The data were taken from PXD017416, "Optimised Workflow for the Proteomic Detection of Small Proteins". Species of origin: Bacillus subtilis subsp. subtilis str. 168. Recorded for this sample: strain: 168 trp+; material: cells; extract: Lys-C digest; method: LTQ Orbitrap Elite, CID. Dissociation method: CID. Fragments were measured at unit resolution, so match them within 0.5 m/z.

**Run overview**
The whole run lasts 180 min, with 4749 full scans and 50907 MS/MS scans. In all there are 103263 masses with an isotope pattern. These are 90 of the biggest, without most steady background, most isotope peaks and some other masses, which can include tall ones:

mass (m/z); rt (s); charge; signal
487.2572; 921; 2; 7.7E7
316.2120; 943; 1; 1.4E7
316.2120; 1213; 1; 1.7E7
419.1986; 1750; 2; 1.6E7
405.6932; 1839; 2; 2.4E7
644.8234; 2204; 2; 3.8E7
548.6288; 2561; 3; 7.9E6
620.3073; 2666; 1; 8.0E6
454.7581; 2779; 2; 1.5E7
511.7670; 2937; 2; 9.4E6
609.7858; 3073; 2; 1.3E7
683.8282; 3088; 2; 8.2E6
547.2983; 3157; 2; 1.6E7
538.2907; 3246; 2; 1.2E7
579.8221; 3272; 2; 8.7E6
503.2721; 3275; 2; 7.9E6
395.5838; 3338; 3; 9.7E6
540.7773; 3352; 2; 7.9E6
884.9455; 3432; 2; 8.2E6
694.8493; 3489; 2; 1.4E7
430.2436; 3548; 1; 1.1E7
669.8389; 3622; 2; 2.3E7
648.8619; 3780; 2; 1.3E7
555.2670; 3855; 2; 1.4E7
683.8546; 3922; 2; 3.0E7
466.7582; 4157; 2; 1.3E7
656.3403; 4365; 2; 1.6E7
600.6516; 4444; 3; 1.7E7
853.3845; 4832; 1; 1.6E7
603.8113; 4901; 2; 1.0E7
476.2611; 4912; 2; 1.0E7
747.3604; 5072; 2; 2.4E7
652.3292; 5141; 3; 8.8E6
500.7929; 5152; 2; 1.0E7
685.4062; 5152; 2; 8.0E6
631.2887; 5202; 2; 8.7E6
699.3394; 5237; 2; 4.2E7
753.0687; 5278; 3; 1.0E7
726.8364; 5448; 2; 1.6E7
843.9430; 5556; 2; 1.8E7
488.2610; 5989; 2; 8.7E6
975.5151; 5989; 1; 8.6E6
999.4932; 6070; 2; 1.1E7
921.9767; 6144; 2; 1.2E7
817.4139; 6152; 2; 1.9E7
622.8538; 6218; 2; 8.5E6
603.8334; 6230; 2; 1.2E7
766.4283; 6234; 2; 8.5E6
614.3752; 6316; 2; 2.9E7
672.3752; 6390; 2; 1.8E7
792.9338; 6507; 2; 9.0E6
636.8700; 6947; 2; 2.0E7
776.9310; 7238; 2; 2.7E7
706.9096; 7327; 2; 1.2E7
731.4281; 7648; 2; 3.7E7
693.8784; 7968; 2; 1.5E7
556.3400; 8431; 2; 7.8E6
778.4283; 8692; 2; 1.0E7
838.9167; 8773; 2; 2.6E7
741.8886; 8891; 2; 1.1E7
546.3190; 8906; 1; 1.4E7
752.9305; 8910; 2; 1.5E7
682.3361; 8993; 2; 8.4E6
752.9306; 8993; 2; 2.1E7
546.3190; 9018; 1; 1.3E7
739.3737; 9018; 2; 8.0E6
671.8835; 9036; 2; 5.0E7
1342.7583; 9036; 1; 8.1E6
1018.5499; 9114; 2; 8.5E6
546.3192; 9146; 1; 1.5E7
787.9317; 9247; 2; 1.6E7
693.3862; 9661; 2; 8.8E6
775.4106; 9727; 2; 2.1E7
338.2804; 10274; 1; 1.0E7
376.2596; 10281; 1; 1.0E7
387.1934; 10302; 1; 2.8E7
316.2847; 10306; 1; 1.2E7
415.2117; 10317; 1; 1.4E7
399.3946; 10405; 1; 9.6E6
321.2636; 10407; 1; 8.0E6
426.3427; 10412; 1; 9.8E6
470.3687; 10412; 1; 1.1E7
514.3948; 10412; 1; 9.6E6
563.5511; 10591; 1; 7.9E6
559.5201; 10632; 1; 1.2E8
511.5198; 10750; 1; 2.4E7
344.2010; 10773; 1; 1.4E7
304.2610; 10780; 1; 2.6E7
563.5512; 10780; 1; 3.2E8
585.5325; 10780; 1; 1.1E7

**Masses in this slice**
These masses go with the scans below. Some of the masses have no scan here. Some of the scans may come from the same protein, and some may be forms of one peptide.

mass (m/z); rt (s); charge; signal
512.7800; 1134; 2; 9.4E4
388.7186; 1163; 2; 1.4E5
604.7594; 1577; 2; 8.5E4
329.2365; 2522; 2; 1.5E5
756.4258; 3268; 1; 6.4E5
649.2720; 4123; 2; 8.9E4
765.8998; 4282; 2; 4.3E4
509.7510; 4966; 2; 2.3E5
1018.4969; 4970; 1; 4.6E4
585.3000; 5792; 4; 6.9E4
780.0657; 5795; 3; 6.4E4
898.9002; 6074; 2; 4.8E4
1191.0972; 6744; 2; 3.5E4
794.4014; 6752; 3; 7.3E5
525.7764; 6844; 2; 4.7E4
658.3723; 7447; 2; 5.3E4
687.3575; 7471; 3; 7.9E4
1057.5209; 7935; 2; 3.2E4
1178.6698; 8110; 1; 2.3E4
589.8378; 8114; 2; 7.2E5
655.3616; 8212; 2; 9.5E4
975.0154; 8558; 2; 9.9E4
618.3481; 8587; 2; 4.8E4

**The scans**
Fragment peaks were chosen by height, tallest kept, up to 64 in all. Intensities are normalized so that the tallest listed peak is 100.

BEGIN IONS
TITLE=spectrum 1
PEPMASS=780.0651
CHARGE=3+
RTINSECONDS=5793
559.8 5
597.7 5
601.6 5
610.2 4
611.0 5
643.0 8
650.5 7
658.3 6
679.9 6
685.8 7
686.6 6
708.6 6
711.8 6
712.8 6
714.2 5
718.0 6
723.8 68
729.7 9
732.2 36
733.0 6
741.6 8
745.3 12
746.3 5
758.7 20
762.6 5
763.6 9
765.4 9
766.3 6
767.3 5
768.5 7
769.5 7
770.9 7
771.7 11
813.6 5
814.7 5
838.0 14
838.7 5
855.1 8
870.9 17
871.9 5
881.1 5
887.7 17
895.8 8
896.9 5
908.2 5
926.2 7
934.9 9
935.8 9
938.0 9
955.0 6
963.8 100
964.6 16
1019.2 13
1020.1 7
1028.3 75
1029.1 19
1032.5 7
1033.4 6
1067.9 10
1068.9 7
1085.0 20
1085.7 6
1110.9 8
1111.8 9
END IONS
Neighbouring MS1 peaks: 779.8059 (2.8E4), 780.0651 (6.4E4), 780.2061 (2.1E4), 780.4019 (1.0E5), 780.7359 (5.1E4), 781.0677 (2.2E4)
Peak annotations: 650.5 (y6) | 763.6 (y7 +I) | 732.2 (y13^2) | 870.9 (y15^2 +NY) | 963.8 (y17^2 +GE) | 1028.3 (y18^2 +E) | 1085.0 (y19^2 +I) | 723.8 (y19^3) | 938.0 (b17^2) | 1019.2 (y18-H2O^2)
Leading candidate: GLIEGENYPHLSQHIGEFLGK
Certainty: 0.99

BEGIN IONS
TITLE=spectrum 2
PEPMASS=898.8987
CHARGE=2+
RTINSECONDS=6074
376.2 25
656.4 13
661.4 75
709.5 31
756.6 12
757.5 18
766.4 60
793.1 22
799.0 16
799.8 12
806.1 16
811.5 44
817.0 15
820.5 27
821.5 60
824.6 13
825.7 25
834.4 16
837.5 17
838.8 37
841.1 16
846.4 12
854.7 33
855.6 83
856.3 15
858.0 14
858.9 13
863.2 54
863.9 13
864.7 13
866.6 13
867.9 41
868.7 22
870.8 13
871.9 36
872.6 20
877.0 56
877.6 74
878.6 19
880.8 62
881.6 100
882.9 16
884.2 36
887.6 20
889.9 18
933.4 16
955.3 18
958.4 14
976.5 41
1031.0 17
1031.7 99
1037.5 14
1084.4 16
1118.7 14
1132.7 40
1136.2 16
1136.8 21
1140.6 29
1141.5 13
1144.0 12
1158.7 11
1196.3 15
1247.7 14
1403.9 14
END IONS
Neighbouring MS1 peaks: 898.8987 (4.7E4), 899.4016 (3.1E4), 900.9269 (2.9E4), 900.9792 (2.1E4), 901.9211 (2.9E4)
Peak annotations: 661.4 (y6) | 821.5 (y7 +C(+57.02)) | 1031.7 (y9 +PL) | 1132.7 (y10 +T) | 1247.7 (y11 +D) | 820.5 (y15^2) | 376.2 (b3 +(+43.01)-NFA) | 766.4 (b7) | 976.5 (b9 +PL) | 846.4 (b8-NH3) | 958.4 (b9-H2O) | 889.9 (parent-H2O^2)
Leading candidate: (+43.01)-NFASSDTPLC(+57.02)PLC(+57.02)GSK
Certainty: 0.90

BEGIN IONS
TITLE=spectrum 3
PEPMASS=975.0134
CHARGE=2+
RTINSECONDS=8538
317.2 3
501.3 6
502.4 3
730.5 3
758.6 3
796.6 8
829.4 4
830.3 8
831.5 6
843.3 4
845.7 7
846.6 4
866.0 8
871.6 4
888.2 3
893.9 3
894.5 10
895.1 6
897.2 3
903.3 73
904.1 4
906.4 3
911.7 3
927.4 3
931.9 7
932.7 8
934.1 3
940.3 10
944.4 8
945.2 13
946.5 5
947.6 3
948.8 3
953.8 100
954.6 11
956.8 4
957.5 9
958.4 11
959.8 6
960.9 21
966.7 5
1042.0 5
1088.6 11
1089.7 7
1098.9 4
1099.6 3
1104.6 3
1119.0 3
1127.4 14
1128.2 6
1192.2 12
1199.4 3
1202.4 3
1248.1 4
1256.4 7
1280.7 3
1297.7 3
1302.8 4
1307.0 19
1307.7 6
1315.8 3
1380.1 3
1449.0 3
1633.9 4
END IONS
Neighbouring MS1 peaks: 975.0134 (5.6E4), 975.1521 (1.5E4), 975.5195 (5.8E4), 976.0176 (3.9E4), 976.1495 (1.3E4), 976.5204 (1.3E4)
Peak annotations: 317.2 (y3 +AVK) | 501.3 (y5 +AL) | 758.6 (y8 +SAV) | 1088.6 (y11 +NES) | 1302.8 (y13 +TL) | 903.3 (y17^2) | 1104.6 (b9) | 730.5 (b6-H2O) | 843.3 (b7-H2O) | 958.4 (b8-NH3) | 957.5 (b8-H2O or y10-NH3) | 1089.7 (y11 iso1)
Leading candidate: (+43.01)-TPLYETLNESSAVALAVK
Certainty: 0.40

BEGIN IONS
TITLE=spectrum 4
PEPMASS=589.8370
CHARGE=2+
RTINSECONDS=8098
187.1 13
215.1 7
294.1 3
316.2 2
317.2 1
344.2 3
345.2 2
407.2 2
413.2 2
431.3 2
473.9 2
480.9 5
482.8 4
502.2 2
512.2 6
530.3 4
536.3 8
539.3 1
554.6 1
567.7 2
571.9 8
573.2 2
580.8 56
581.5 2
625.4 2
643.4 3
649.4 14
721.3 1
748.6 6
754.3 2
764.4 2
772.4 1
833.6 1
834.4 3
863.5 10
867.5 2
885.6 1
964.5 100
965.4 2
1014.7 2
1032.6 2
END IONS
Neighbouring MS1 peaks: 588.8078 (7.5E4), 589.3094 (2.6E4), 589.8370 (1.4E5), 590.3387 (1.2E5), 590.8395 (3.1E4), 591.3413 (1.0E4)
Peak annotations: 294.1 (y2 +FK) | 407.2 (y3 +L) | 536.3 (y4 +E) | 649.4 (y5 +I) | 748.6 (y6 +V) | 863.5 (y7 +D) | 964.5 (y8 +T) | 482.8 (y8^2) | 215.1 (b2 +TI) | 530.3 (b5 +TDV) | 643.4 (b6 +I) | 772.4 (b7 +E) | 1032.6 (b9 +LF) | 512.2 (b5-H2O) | 625.4 (b6-H2O) | 754.3 (b7-H2O) | 867.5 (b8-H2O) | 187.1 (a2) | 580.8 (parent-H2O^2) | 965.4 (y8 iso1)
Leading candidate: TITDVIELFK
Certainty: 0.99

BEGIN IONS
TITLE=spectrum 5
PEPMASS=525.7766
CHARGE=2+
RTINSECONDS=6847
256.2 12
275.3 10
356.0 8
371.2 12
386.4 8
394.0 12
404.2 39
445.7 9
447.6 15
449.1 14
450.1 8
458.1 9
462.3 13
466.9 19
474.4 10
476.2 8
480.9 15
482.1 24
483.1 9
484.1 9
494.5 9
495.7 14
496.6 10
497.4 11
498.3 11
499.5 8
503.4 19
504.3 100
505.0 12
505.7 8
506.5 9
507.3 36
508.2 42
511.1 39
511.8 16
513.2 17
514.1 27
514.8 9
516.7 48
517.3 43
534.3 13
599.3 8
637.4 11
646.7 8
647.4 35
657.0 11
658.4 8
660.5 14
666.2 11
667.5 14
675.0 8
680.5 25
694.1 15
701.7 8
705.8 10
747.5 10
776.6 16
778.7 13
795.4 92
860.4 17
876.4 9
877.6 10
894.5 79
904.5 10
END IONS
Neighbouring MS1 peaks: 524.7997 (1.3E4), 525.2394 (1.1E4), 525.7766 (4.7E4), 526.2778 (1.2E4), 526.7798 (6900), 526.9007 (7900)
Peak annotations: 275.3 (y2 +QK) | 404.2 (y3 +E) | 517.3 (y4 +I) | 680.5 (y5 +Y) | 795.4 (y6 +D) | 894.5 (y7 +V) | 256.2 (b2 +(+43.01)-IV) | 371.2 (b3 +D) | 534.3 (b4 +Y) | 647.4 (b5 +I) | 904.5 (b7 +EQ) | 516.7 (parent-H2O^2)
Leading candidate: (+43.01)-IVDYIEQK
Certainty: 0.85

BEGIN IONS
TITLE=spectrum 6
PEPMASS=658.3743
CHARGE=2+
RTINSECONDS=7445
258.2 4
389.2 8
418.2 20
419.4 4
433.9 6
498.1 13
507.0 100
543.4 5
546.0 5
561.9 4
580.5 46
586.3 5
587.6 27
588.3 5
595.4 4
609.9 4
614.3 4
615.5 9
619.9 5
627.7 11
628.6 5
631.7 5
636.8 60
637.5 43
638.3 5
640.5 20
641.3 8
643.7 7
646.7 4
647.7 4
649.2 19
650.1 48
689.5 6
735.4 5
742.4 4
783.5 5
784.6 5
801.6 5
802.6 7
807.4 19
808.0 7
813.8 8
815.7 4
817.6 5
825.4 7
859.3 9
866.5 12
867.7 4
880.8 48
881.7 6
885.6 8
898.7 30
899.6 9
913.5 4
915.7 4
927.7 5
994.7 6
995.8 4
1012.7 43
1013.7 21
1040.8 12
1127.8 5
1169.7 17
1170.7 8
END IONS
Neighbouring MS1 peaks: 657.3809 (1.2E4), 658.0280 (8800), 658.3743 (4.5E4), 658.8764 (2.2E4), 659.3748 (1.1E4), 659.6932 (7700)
Peak annotations: 418.2 (y4) | 689.5 (y6 +RD) | 802.6 (y7 +I) | 915.7 (y8 +L) | 1012.7 (y9 +P) | 507.0 (y9^2) | 580.5 (y10^2 +F) | 627.7 (b5) | 783.5 (b6 +R) | 898.7 (b7 +D) | 1040.8 (b9 +AA) | 1169.7 (b10 +E) | 994.7 (y9-H2O) | 498.1 (y9-H2O^2) | 649.2 (parent-H2O^2) | 419.4 (y4 iso1) | 628.6 (b5 iso1) | 899.6 (b7 iso1) | 995.8 (y9-H2O iso1) | 1013.7 (y9 iso1) | 1170.7 (b10 iso1)
Leading candidate: (+43.01)-LFPLIRDAAEK
Certainty: 0.85

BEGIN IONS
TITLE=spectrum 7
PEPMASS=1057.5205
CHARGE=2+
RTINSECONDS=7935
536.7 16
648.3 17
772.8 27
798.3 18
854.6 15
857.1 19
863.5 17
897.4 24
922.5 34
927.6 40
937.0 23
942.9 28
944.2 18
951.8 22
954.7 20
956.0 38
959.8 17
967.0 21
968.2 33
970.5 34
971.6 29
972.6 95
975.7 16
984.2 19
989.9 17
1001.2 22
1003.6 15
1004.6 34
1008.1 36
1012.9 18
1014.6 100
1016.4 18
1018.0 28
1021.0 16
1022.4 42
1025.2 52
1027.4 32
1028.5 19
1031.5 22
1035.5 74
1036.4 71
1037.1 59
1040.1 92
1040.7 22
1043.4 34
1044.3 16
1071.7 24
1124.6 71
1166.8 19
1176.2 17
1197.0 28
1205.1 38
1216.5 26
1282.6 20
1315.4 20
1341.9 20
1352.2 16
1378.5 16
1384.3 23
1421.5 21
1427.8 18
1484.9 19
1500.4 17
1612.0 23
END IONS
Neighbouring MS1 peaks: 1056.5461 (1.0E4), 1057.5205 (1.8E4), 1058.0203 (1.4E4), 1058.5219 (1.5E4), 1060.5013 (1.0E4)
Peak annotations: no assignments
Leading candidate: unidentified

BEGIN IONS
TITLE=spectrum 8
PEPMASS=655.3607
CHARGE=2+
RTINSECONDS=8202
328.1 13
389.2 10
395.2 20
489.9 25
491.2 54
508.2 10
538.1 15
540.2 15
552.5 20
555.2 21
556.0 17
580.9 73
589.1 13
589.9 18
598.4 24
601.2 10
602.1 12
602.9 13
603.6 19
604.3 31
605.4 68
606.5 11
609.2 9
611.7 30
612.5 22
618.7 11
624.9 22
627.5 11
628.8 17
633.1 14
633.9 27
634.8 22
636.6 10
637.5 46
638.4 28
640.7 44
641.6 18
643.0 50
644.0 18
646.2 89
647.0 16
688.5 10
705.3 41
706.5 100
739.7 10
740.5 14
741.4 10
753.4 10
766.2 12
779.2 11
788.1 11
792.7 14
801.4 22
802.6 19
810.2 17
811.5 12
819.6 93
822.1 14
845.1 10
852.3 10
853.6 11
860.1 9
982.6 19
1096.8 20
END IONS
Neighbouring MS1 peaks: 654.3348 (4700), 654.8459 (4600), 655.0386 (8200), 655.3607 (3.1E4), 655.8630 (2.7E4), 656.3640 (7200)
Peak annotations: 395.2 (y3 +FTK) | 508.2 (y4 +I) | 605.4 (y5 +P) | 706.5 (y6 +T) | 819.6 (y7 +L) | 982.6 (y8 +Y) | 598.4 (y10^2 +VN) | 328.1 (b3 +(+43.01)-AVN) | 491.2 (b4 +Y) | 604.3 (b5 +L) | 705.3 (b6 +T) | 646.2 (parent-H2O^2) | 606.5 (y5 iso1)
Leading candidate: (+43.01)-AVNYLTPIFTK
Certainty: 0.90

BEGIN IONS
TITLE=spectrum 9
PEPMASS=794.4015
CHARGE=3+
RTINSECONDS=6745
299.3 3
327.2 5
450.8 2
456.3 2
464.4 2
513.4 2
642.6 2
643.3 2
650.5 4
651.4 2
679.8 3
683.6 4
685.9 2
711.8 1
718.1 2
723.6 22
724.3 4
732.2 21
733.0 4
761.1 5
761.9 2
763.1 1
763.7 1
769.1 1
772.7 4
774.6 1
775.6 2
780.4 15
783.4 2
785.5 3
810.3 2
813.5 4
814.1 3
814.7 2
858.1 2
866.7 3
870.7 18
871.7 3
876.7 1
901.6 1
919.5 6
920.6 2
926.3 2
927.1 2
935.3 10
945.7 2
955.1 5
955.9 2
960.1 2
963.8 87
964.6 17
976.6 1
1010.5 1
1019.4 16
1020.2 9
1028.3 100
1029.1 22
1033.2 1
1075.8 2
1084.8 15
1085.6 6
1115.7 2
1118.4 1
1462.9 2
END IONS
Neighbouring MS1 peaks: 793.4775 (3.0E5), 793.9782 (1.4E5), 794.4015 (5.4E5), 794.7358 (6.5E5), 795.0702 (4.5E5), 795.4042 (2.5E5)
Against scan 1, the neutral mass is about 43.01 Da heavier. Recurring here: scan 1's y6, y13^2, y15^2, y17^2, y18^2 and y19^2.
Peak annotations: 650.5 (y6) | 683.6 (y12^2) | 732.2 (y13^2 +P) | 813.5 (y14^2 +Y) | 870.7 (y15^2 +N) | 935.3 (y16^2 +E) | 963.8 (y17^2 +G) | 1028.3 (y18^2 +E) | 685.9 (y18^3) | 1084.8 (y19^2 +I) | 327.2 (b3 +(+43.01)-GLI) | 456.3 (b4 +E) | 919.5 (b8) | 866.7 (b15^2) | 723.6 (y19^3 or y13-NH3^2) | 1019.4 (y18-H2O^2 or y18-NH3^2) | 920.6 (b8 iso1)
Leading candidate: (+43.01)-GLIEGENYPHLSQHIGEFLGK
Certainty: 0.85

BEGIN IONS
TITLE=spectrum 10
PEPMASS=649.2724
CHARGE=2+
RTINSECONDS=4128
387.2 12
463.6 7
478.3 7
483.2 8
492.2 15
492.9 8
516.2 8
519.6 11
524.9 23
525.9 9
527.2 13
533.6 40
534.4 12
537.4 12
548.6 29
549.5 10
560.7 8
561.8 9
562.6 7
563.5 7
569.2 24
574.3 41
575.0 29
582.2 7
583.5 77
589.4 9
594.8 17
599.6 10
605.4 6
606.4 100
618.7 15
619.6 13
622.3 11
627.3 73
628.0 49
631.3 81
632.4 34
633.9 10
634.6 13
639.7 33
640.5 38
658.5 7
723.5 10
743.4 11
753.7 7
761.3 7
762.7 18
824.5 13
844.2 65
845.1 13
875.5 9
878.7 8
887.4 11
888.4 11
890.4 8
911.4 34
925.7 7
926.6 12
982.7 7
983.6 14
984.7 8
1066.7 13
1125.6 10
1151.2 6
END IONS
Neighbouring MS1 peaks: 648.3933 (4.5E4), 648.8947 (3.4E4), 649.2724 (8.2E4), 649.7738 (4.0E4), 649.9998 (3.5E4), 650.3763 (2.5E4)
Peak annotations: 537.4 (y4) | 723.5 (y5 +W) | 824.5 (y6 +T) | 911.4 (y7 +S) | 1125.6 (y9 +DV) | 563.5 (y9^2) | 387.2 (b3 +(+43.01)-EDV) | 761.3 (b6 +STW) | 890.4 (b7 +E) | 743.4 (b6-H2O) | 640.5 (parent-H2O^2)
Leading candidate: (+43.01)-EDVSTWEC(+57.02)TK
Certainty: 0.30

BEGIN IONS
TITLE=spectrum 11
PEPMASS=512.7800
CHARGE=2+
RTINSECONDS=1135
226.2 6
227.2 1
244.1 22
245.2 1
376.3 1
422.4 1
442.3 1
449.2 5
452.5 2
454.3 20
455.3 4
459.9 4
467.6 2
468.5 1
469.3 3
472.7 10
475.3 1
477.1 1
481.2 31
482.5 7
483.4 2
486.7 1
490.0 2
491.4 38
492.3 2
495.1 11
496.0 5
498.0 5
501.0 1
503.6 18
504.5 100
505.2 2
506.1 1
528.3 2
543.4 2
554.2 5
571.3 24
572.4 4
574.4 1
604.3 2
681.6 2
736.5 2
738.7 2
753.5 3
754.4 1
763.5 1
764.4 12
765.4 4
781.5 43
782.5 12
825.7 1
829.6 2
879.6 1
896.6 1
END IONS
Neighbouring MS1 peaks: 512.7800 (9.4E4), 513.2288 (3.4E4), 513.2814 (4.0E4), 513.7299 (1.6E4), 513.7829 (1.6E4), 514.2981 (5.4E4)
Peak annotations: 244.1 (y2 +PK) | 454.3 (y4 +PL) | 571.3 (b4) | 781.5 (b6 +PL) | 226.2 (y2-H2O) | 554.2 (b4-NH3) | 764.4 (b6-NH3) | 753.5 (a6) | 503.6 (parent-H2O^2) | 455.3 (y4 iso1) | 572.4 (b4 iso1) | 765.4 (b6-NH3 iso1) | 782.5 (b6 iso1)
Leading candidate: (+43.01)-RNQEPLPK
Certainty: 0.60

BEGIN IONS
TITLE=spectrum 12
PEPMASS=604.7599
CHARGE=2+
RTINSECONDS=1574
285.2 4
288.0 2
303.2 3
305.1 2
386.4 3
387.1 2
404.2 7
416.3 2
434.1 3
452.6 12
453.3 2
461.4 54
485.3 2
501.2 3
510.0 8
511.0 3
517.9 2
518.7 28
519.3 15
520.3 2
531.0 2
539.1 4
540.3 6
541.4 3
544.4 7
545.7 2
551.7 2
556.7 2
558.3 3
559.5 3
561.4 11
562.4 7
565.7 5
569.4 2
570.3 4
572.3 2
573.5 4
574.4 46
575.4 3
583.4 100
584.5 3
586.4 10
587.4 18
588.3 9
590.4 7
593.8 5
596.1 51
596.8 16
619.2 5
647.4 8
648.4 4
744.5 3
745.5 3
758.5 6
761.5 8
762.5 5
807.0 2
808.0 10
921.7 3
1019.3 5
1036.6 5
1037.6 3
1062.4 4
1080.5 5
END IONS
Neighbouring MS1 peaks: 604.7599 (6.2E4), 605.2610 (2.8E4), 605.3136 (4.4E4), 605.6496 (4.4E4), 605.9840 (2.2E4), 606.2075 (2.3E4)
Peak annotations: 303.2 (y2 +RK) | 404.2 (y3 +T) | 590.4 (y4 +W) | 647.4 (y5 +G) | 761.5 (y6 +N) | 461.4 (y7^2 +C(+57.02)) | 1036.6 (y8 +D) | 518.7 (y8^2) | 288.0 (b2 +(+43.01)-ED) | 619.2 (b5 +C(+57.02)NG) | 1062.4 (b8 +WTR) | 285.2 (y2-H2O) | 386.4 (y3-H2O) | 572.3 (y4-H2O) | 744.5 (y6-NH3) | 596.1 (parent-H2O^2) | 648.4 (y5 iso1) | 762.5 (y6 iso1) | 1037.6 (y8 iso1)
Leading candidate: (+43.01)-EDC(+57.02)NGWTRK
Certainty: 0.90

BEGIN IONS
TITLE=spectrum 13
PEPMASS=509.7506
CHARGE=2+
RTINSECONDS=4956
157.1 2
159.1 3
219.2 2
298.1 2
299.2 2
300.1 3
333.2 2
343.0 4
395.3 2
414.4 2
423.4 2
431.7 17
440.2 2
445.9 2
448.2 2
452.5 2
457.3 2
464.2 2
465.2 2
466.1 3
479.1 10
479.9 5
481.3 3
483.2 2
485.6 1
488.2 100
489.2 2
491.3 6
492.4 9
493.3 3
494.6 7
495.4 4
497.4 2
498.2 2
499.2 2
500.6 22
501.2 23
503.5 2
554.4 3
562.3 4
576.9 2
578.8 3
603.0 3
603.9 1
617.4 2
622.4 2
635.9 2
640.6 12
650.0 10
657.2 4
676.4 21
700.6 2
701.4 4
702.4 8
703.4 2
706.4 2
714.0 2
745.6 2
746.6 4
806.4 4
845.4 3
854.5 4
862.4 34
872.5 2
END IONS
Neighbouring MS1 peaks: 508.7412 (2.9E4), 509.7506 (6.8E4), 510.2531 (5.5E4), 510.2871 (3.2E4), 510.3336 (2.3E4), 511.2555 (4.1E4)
Peak annotations: 562.3 (y5) | 676.4 (y6 +N) | 862.4 (y7 +W) | 431.7 (y7^2) | 457.3 (b3 +(+43.01)-LWN) | 845.4 (y7-NH3) | 554.4 (b4-NH3) | 854.5 (b7-H2O) | 500.6 (parent-H2O^2) | 159.1 (immonium W)
Leading candidate: (+43.01)-LWNNDSVK
Certainty: 0.85

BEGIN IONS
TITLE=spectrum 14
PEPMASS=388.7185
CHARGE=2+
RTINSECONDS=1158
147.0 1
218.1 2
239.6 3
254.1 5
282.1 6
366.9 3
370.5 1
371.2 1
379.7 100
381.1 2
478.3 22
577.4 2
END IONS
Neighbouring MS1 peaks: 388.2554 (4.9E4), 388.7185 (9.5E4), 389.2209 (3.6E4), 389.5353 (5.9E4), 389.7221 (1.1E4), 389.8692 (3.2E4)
Peak annotations: 147.0 (y1 +K) | 218.1 (y2 +A) | 381.1 (y3 +Y) | 478.3 (y4 +P) | 239.6 (y4^2) | 577.4 (y5 +V) | 282.1 (b3-NH3) | 379.7 (parent-H2O^2)
Leading candidate: QAVPYAK
Certainty: 0.99

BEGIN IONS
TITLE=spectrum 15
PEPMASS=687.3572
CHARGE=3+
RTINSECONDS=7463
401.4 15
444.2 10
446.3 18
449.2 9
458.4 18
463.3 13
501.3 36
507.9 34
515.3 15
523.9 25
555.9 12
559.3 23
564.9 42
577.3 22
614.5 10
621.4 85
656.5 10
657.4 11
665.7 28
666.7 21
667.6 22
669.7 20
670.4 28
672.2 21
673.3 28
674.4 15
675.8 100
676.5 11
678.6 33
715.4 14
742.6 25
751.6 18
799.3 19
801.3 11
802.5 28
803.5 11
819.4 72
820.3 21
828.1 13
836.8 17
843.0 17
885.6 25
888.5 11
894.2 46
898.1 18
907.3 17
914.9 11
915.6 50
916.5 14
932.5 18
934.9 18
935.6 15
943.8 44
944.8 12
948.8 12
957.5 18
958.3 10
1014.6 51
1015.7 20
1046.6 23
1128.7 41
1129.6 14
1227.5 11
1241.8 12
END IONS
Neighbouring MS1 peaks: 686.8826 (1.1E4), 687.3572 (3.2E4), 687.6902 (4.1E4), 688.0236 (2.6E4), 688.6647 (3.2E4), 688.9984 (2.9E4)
Peak annotations: 463.3 (y4) | 577.3 (y5 +N) | 819.4 (y7 +QN) | 932.5 (y8 +L) | 1046.6 (y9 +N) | 523.9 (y9^2) | 751.6 (y13^2) | 501.3 (y13^3) | 836.8 (y15^2 +GI) | 894.2 (y16^2 +D) | 943.8 (y17^2 +V) | 446.3 (b4) | 559.3 (b5 +I) | 715.4 (b6 +R) | 802.5 (b7 +S) | 915.6 (b8 +L) | 458.4 (b8^2) | 1014.6 (b9 +V) | 507.9 (b9^2) | 1128.7 (b10 +N) | 564.9 (b10^2) | 1241.8 (b11 +L) | 621.4 (b11^2) | 843.0 (b15^2) | 907.3 (b16^2 +Q) | 957.5 (b17^2 +T) | 555.9 (b10-H2O^2) | 673.3 (y12^2 or y6-H2O) | 742.6 (b13^2 or y13-H2O^2) | 803.5 (b7 iso1) | 820.3 (y7 iso1) | 916.5 (b8 iso1) | 1015.7 (b9 iso1) | 1129.6 (b10 iso1)
Leading candidate: (+43.01)-MVDGIRSLVNLQNNSQTK
Certainty: 0.90

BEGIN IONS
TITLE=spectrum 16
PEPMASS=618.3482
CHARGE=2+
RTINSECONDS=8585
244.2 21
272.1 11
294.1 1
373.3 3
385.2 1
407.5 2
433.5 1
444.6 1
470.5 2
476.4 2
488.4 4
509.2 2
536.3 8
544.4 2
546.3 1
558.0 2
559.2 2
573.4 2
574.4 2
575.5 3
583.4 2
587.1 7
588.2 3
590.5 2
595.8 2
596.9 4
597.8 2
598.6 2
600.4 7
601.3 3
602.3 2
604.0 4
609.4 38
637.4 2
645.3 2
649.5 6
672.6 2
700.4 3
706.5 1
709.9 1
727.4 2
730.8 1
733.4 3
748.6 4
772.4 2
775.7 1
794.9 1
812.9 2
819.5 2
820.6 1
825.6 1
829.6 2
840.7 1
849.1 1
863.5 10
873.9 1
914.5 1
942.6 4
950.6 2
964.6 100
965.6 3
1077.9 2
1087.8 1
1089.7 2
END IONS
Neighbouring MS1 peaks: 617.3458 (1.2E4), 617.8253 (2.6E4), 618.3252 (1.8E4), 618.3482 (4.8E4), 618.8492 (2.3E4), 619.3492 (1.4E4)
Relative to scan 4, the neutral mass is about 57.02 Da heavier. The peaks in common include scan 4's y4, y5, y6, y7 and y8. Moved by the same mass: scan 4's b2 to 272.1, b6 to 700.4, b9 to 1089.7.
Peak annotations: 536.3 (y4) | 649.5 (y5 +I) | 748.6 (y6 +V) | 863.5 (y7 +D) | 964.6 (y8 +T) | 272.1 (b2 +(+57.02)-TI) | 373.3 (b3 +T) | 488.4 (b4 +D) | 700.4 (b6 +VI) | 942.6 (b8 +EL) | 1089.7 (b9 +F) | 244.2 (a2) | 609.4 (parent-H2O^2) | 965.6 (y8 iso1)
Leading candidate: (+57.02)-TITDVIELFK
Certainty: 0.85

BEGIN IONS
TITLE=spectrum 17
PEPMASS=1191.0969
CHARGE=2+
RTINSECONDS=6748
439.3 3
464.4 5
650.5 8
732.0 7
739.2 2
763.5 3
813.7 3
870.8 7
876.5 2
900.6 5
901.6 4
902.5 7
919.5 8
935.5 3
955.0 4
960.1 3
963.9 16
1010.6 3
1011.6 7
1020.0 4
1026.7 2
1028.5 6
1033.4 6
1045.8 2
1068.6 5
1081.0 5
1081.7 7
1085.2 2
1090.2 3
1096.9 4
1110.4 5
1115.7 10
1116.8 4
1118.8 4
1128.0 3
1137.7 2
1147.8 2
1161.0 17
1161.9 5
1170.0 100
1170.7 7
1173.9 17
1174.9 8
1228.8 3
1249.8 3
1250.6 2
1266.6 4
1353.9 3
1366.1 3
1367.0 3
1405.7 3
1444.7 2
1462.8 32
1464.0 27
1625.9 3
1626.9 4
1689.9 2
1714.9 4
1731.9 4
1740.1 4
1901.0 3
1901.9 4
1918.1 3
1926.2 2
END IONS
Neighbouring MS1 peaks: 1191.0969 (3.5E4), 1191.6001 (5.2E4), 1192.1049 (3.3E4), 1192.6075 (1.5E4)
The same neutral mass as scan 9, at another charge and at about the same time. The peaks in common include scan 9's b8, y6, y13^2 and y17^2.
Peak annotations: 464.4 (y4) | 650.5 (y6 +GE) | 763.5 (y7 +I) | 900.6 (y8 +H) | 1028.5 (y9 +Q) | 1115.7 (y10 +S) | 1228.8 (y11 +L) | 1462.8 (y13 +PH) | 732.0 (y13^2) | 1625.9 (y14 +Y) | 1740.1 (y15 +N) | 1926.2 (y17 +GE) | 963.9 (y17^2) | 919.5 (b8) | 1266.6 (b11 +PHL) | 1731.9 (b15) | 1010.6 (y9-H2O) | 1011.6 (y9-NH3) | 1444.7 (y13-H2O) | 439.3 (b4-NH3) | 902.5 (b8-NH3) | 1714.9 (b15-NH3) | 1901.0 (b17-NH3) | 1116.8 (y10 iso1) | 1464.0 (y13 iso1)
Leading candidate: (+43.01)-GLIEGENYPHLSQHIGEFLGK
Certainty: 0.65

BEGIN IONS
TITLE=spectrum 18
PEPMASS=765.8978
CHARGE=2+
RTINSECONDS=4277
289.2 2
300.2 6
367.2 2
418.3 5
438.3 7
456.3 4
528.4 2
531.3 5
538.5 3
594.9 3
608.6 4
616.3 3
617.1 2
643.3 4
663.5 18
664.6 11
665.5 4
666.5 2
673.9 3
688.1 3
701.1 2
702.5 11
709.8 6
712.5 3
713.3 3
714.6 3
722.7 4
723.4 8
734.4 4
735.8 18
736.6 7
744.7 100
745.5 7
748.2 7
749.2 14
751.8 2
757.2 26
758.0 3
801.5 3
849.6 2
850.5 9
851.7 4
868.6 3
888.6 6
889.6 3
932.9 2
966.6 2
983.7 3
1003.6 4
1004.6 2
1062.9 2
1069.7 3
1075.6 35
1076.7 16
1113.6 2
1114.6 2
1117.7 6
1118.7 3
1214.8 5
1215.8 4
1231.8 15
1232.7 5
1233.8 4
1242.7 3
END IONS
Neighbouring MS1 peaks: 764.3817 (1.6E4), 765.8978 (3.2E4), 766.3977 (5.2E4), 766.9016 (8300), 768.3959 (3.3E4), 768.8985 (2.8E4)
Peak annotations: 289.2 (y3 +AAK) | 418.3 (y4 +E) | 531.3 (y5 +I) | 702.5 (y6 +K(+43.01)) | 801.5 (y7 +V) | 888.6 (y8 +S) | 1003.6 (y9 +D) | 1117.7 (y10 +N) | 1231.8 (y11 +N) | 616.3 (y11^2) | 300.2 (b2 +LW) | 528.4 (b4 +NN) | 643.3 (b5 +D) | 1113.6 (b9) | 1242.7 (b10 +E) | 713.3 (b6-NH3) | 757.2 (parent-H2O^2) | 889.6 (y8 iso1) | 1004.6 (y9 iso1) | 1114.6 (b9 iso1) | 1118.7 (y10 iso1) | 1232.7 (y11 iso1)
Leading candidate: LWNNDSVK(+43.01)IEAAK
Certainty: 0.90

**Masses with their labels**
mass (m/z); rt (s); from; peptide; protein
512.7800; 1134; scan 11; (+43.01)-RNQEPLPK (uncertain); ydjO, if the peptide is right
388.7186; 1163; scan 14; QAVPYAK; mtnK
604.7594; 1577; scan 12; (+43.01)-EDC(+57.02)NGWTRK; ydjO
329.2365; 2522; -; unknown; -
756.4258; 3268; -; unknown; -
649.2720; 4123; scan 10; (+43.01)-EDVSTWEC(+57.02)TK (only a guess); ydjO, if the peptide is right
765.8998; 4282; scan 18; LWNNDSVK(+43.01)IEAAK; mtnK
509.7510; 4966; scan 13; (+43.01)-LWNNDSVK; mtnK
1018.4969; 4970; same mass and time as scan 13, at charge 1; (+43.01)-LWNNDSVK; mtnK
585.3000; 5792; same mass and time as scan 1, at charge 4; GLIEGENYPHLSQHIGEFLGK; mtnK
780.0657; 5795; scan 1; GLIEGENYPHLSQHIGEFLGK; mtnK
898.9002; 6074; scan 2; (+43.01)-NFASSDTPLC(+57.02)PLC(+57.02)GSK; ydjO
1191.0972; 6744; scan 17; (+43.01)-GLIEGENYPHLSQHIGEFLGK (uncertain); mtnK, if the peptide is right
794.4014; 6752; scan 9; (+43.01)-GLIEGENYPHLSQHIGEFLGK; mtnK
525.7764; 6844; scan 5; (+43.01)-IVDYIEQK; yunD
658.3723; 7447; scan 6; (+43.01)-LFPLIRDAAEK; yunD
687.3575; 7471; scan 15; (+43.01)-MVDGIRSLVNLQNNSQTK; ydjO
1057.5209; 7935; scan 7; unknown; -
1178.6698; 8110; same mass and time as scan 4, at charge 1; TITDVIELFK; mtnK
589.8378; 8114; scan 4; TITDVIELFK; mtnK
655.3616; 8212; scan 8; (+43.01)-AVNYLTPIFTK; yoeB
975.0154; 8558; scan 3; (+43.01)-TPLYETLNESSAVALAVK (only a guess); mtnK, if the peptide is right
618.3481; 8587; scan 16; (+57.02)-TITDVIELFK; mtnK

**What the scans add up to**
- Scans 1, 4, 9, 13, 14, 16 and 18: 5 peptides of Methylthioribose kinase (mtnK, O31663). These scans cover residues 62-68, 126-146, 205-217 and 383-392 of its 397 residues. Scans 3 and 17 may belong here too.
- Scans 2, 12 and 15: 3 peptides of Uncharacterized protein YdjO (ydjO, O34759). These scans cover residues 25-67 of its 69 residues. Scans 10 and 11 may belong here too.
- Scans 5 and 6: 2 peptides of Uncharacterized metallophosphoesterase YunD (yunD, O32133). These scans cover residues 23-30 and 434-444 of its 462 residues.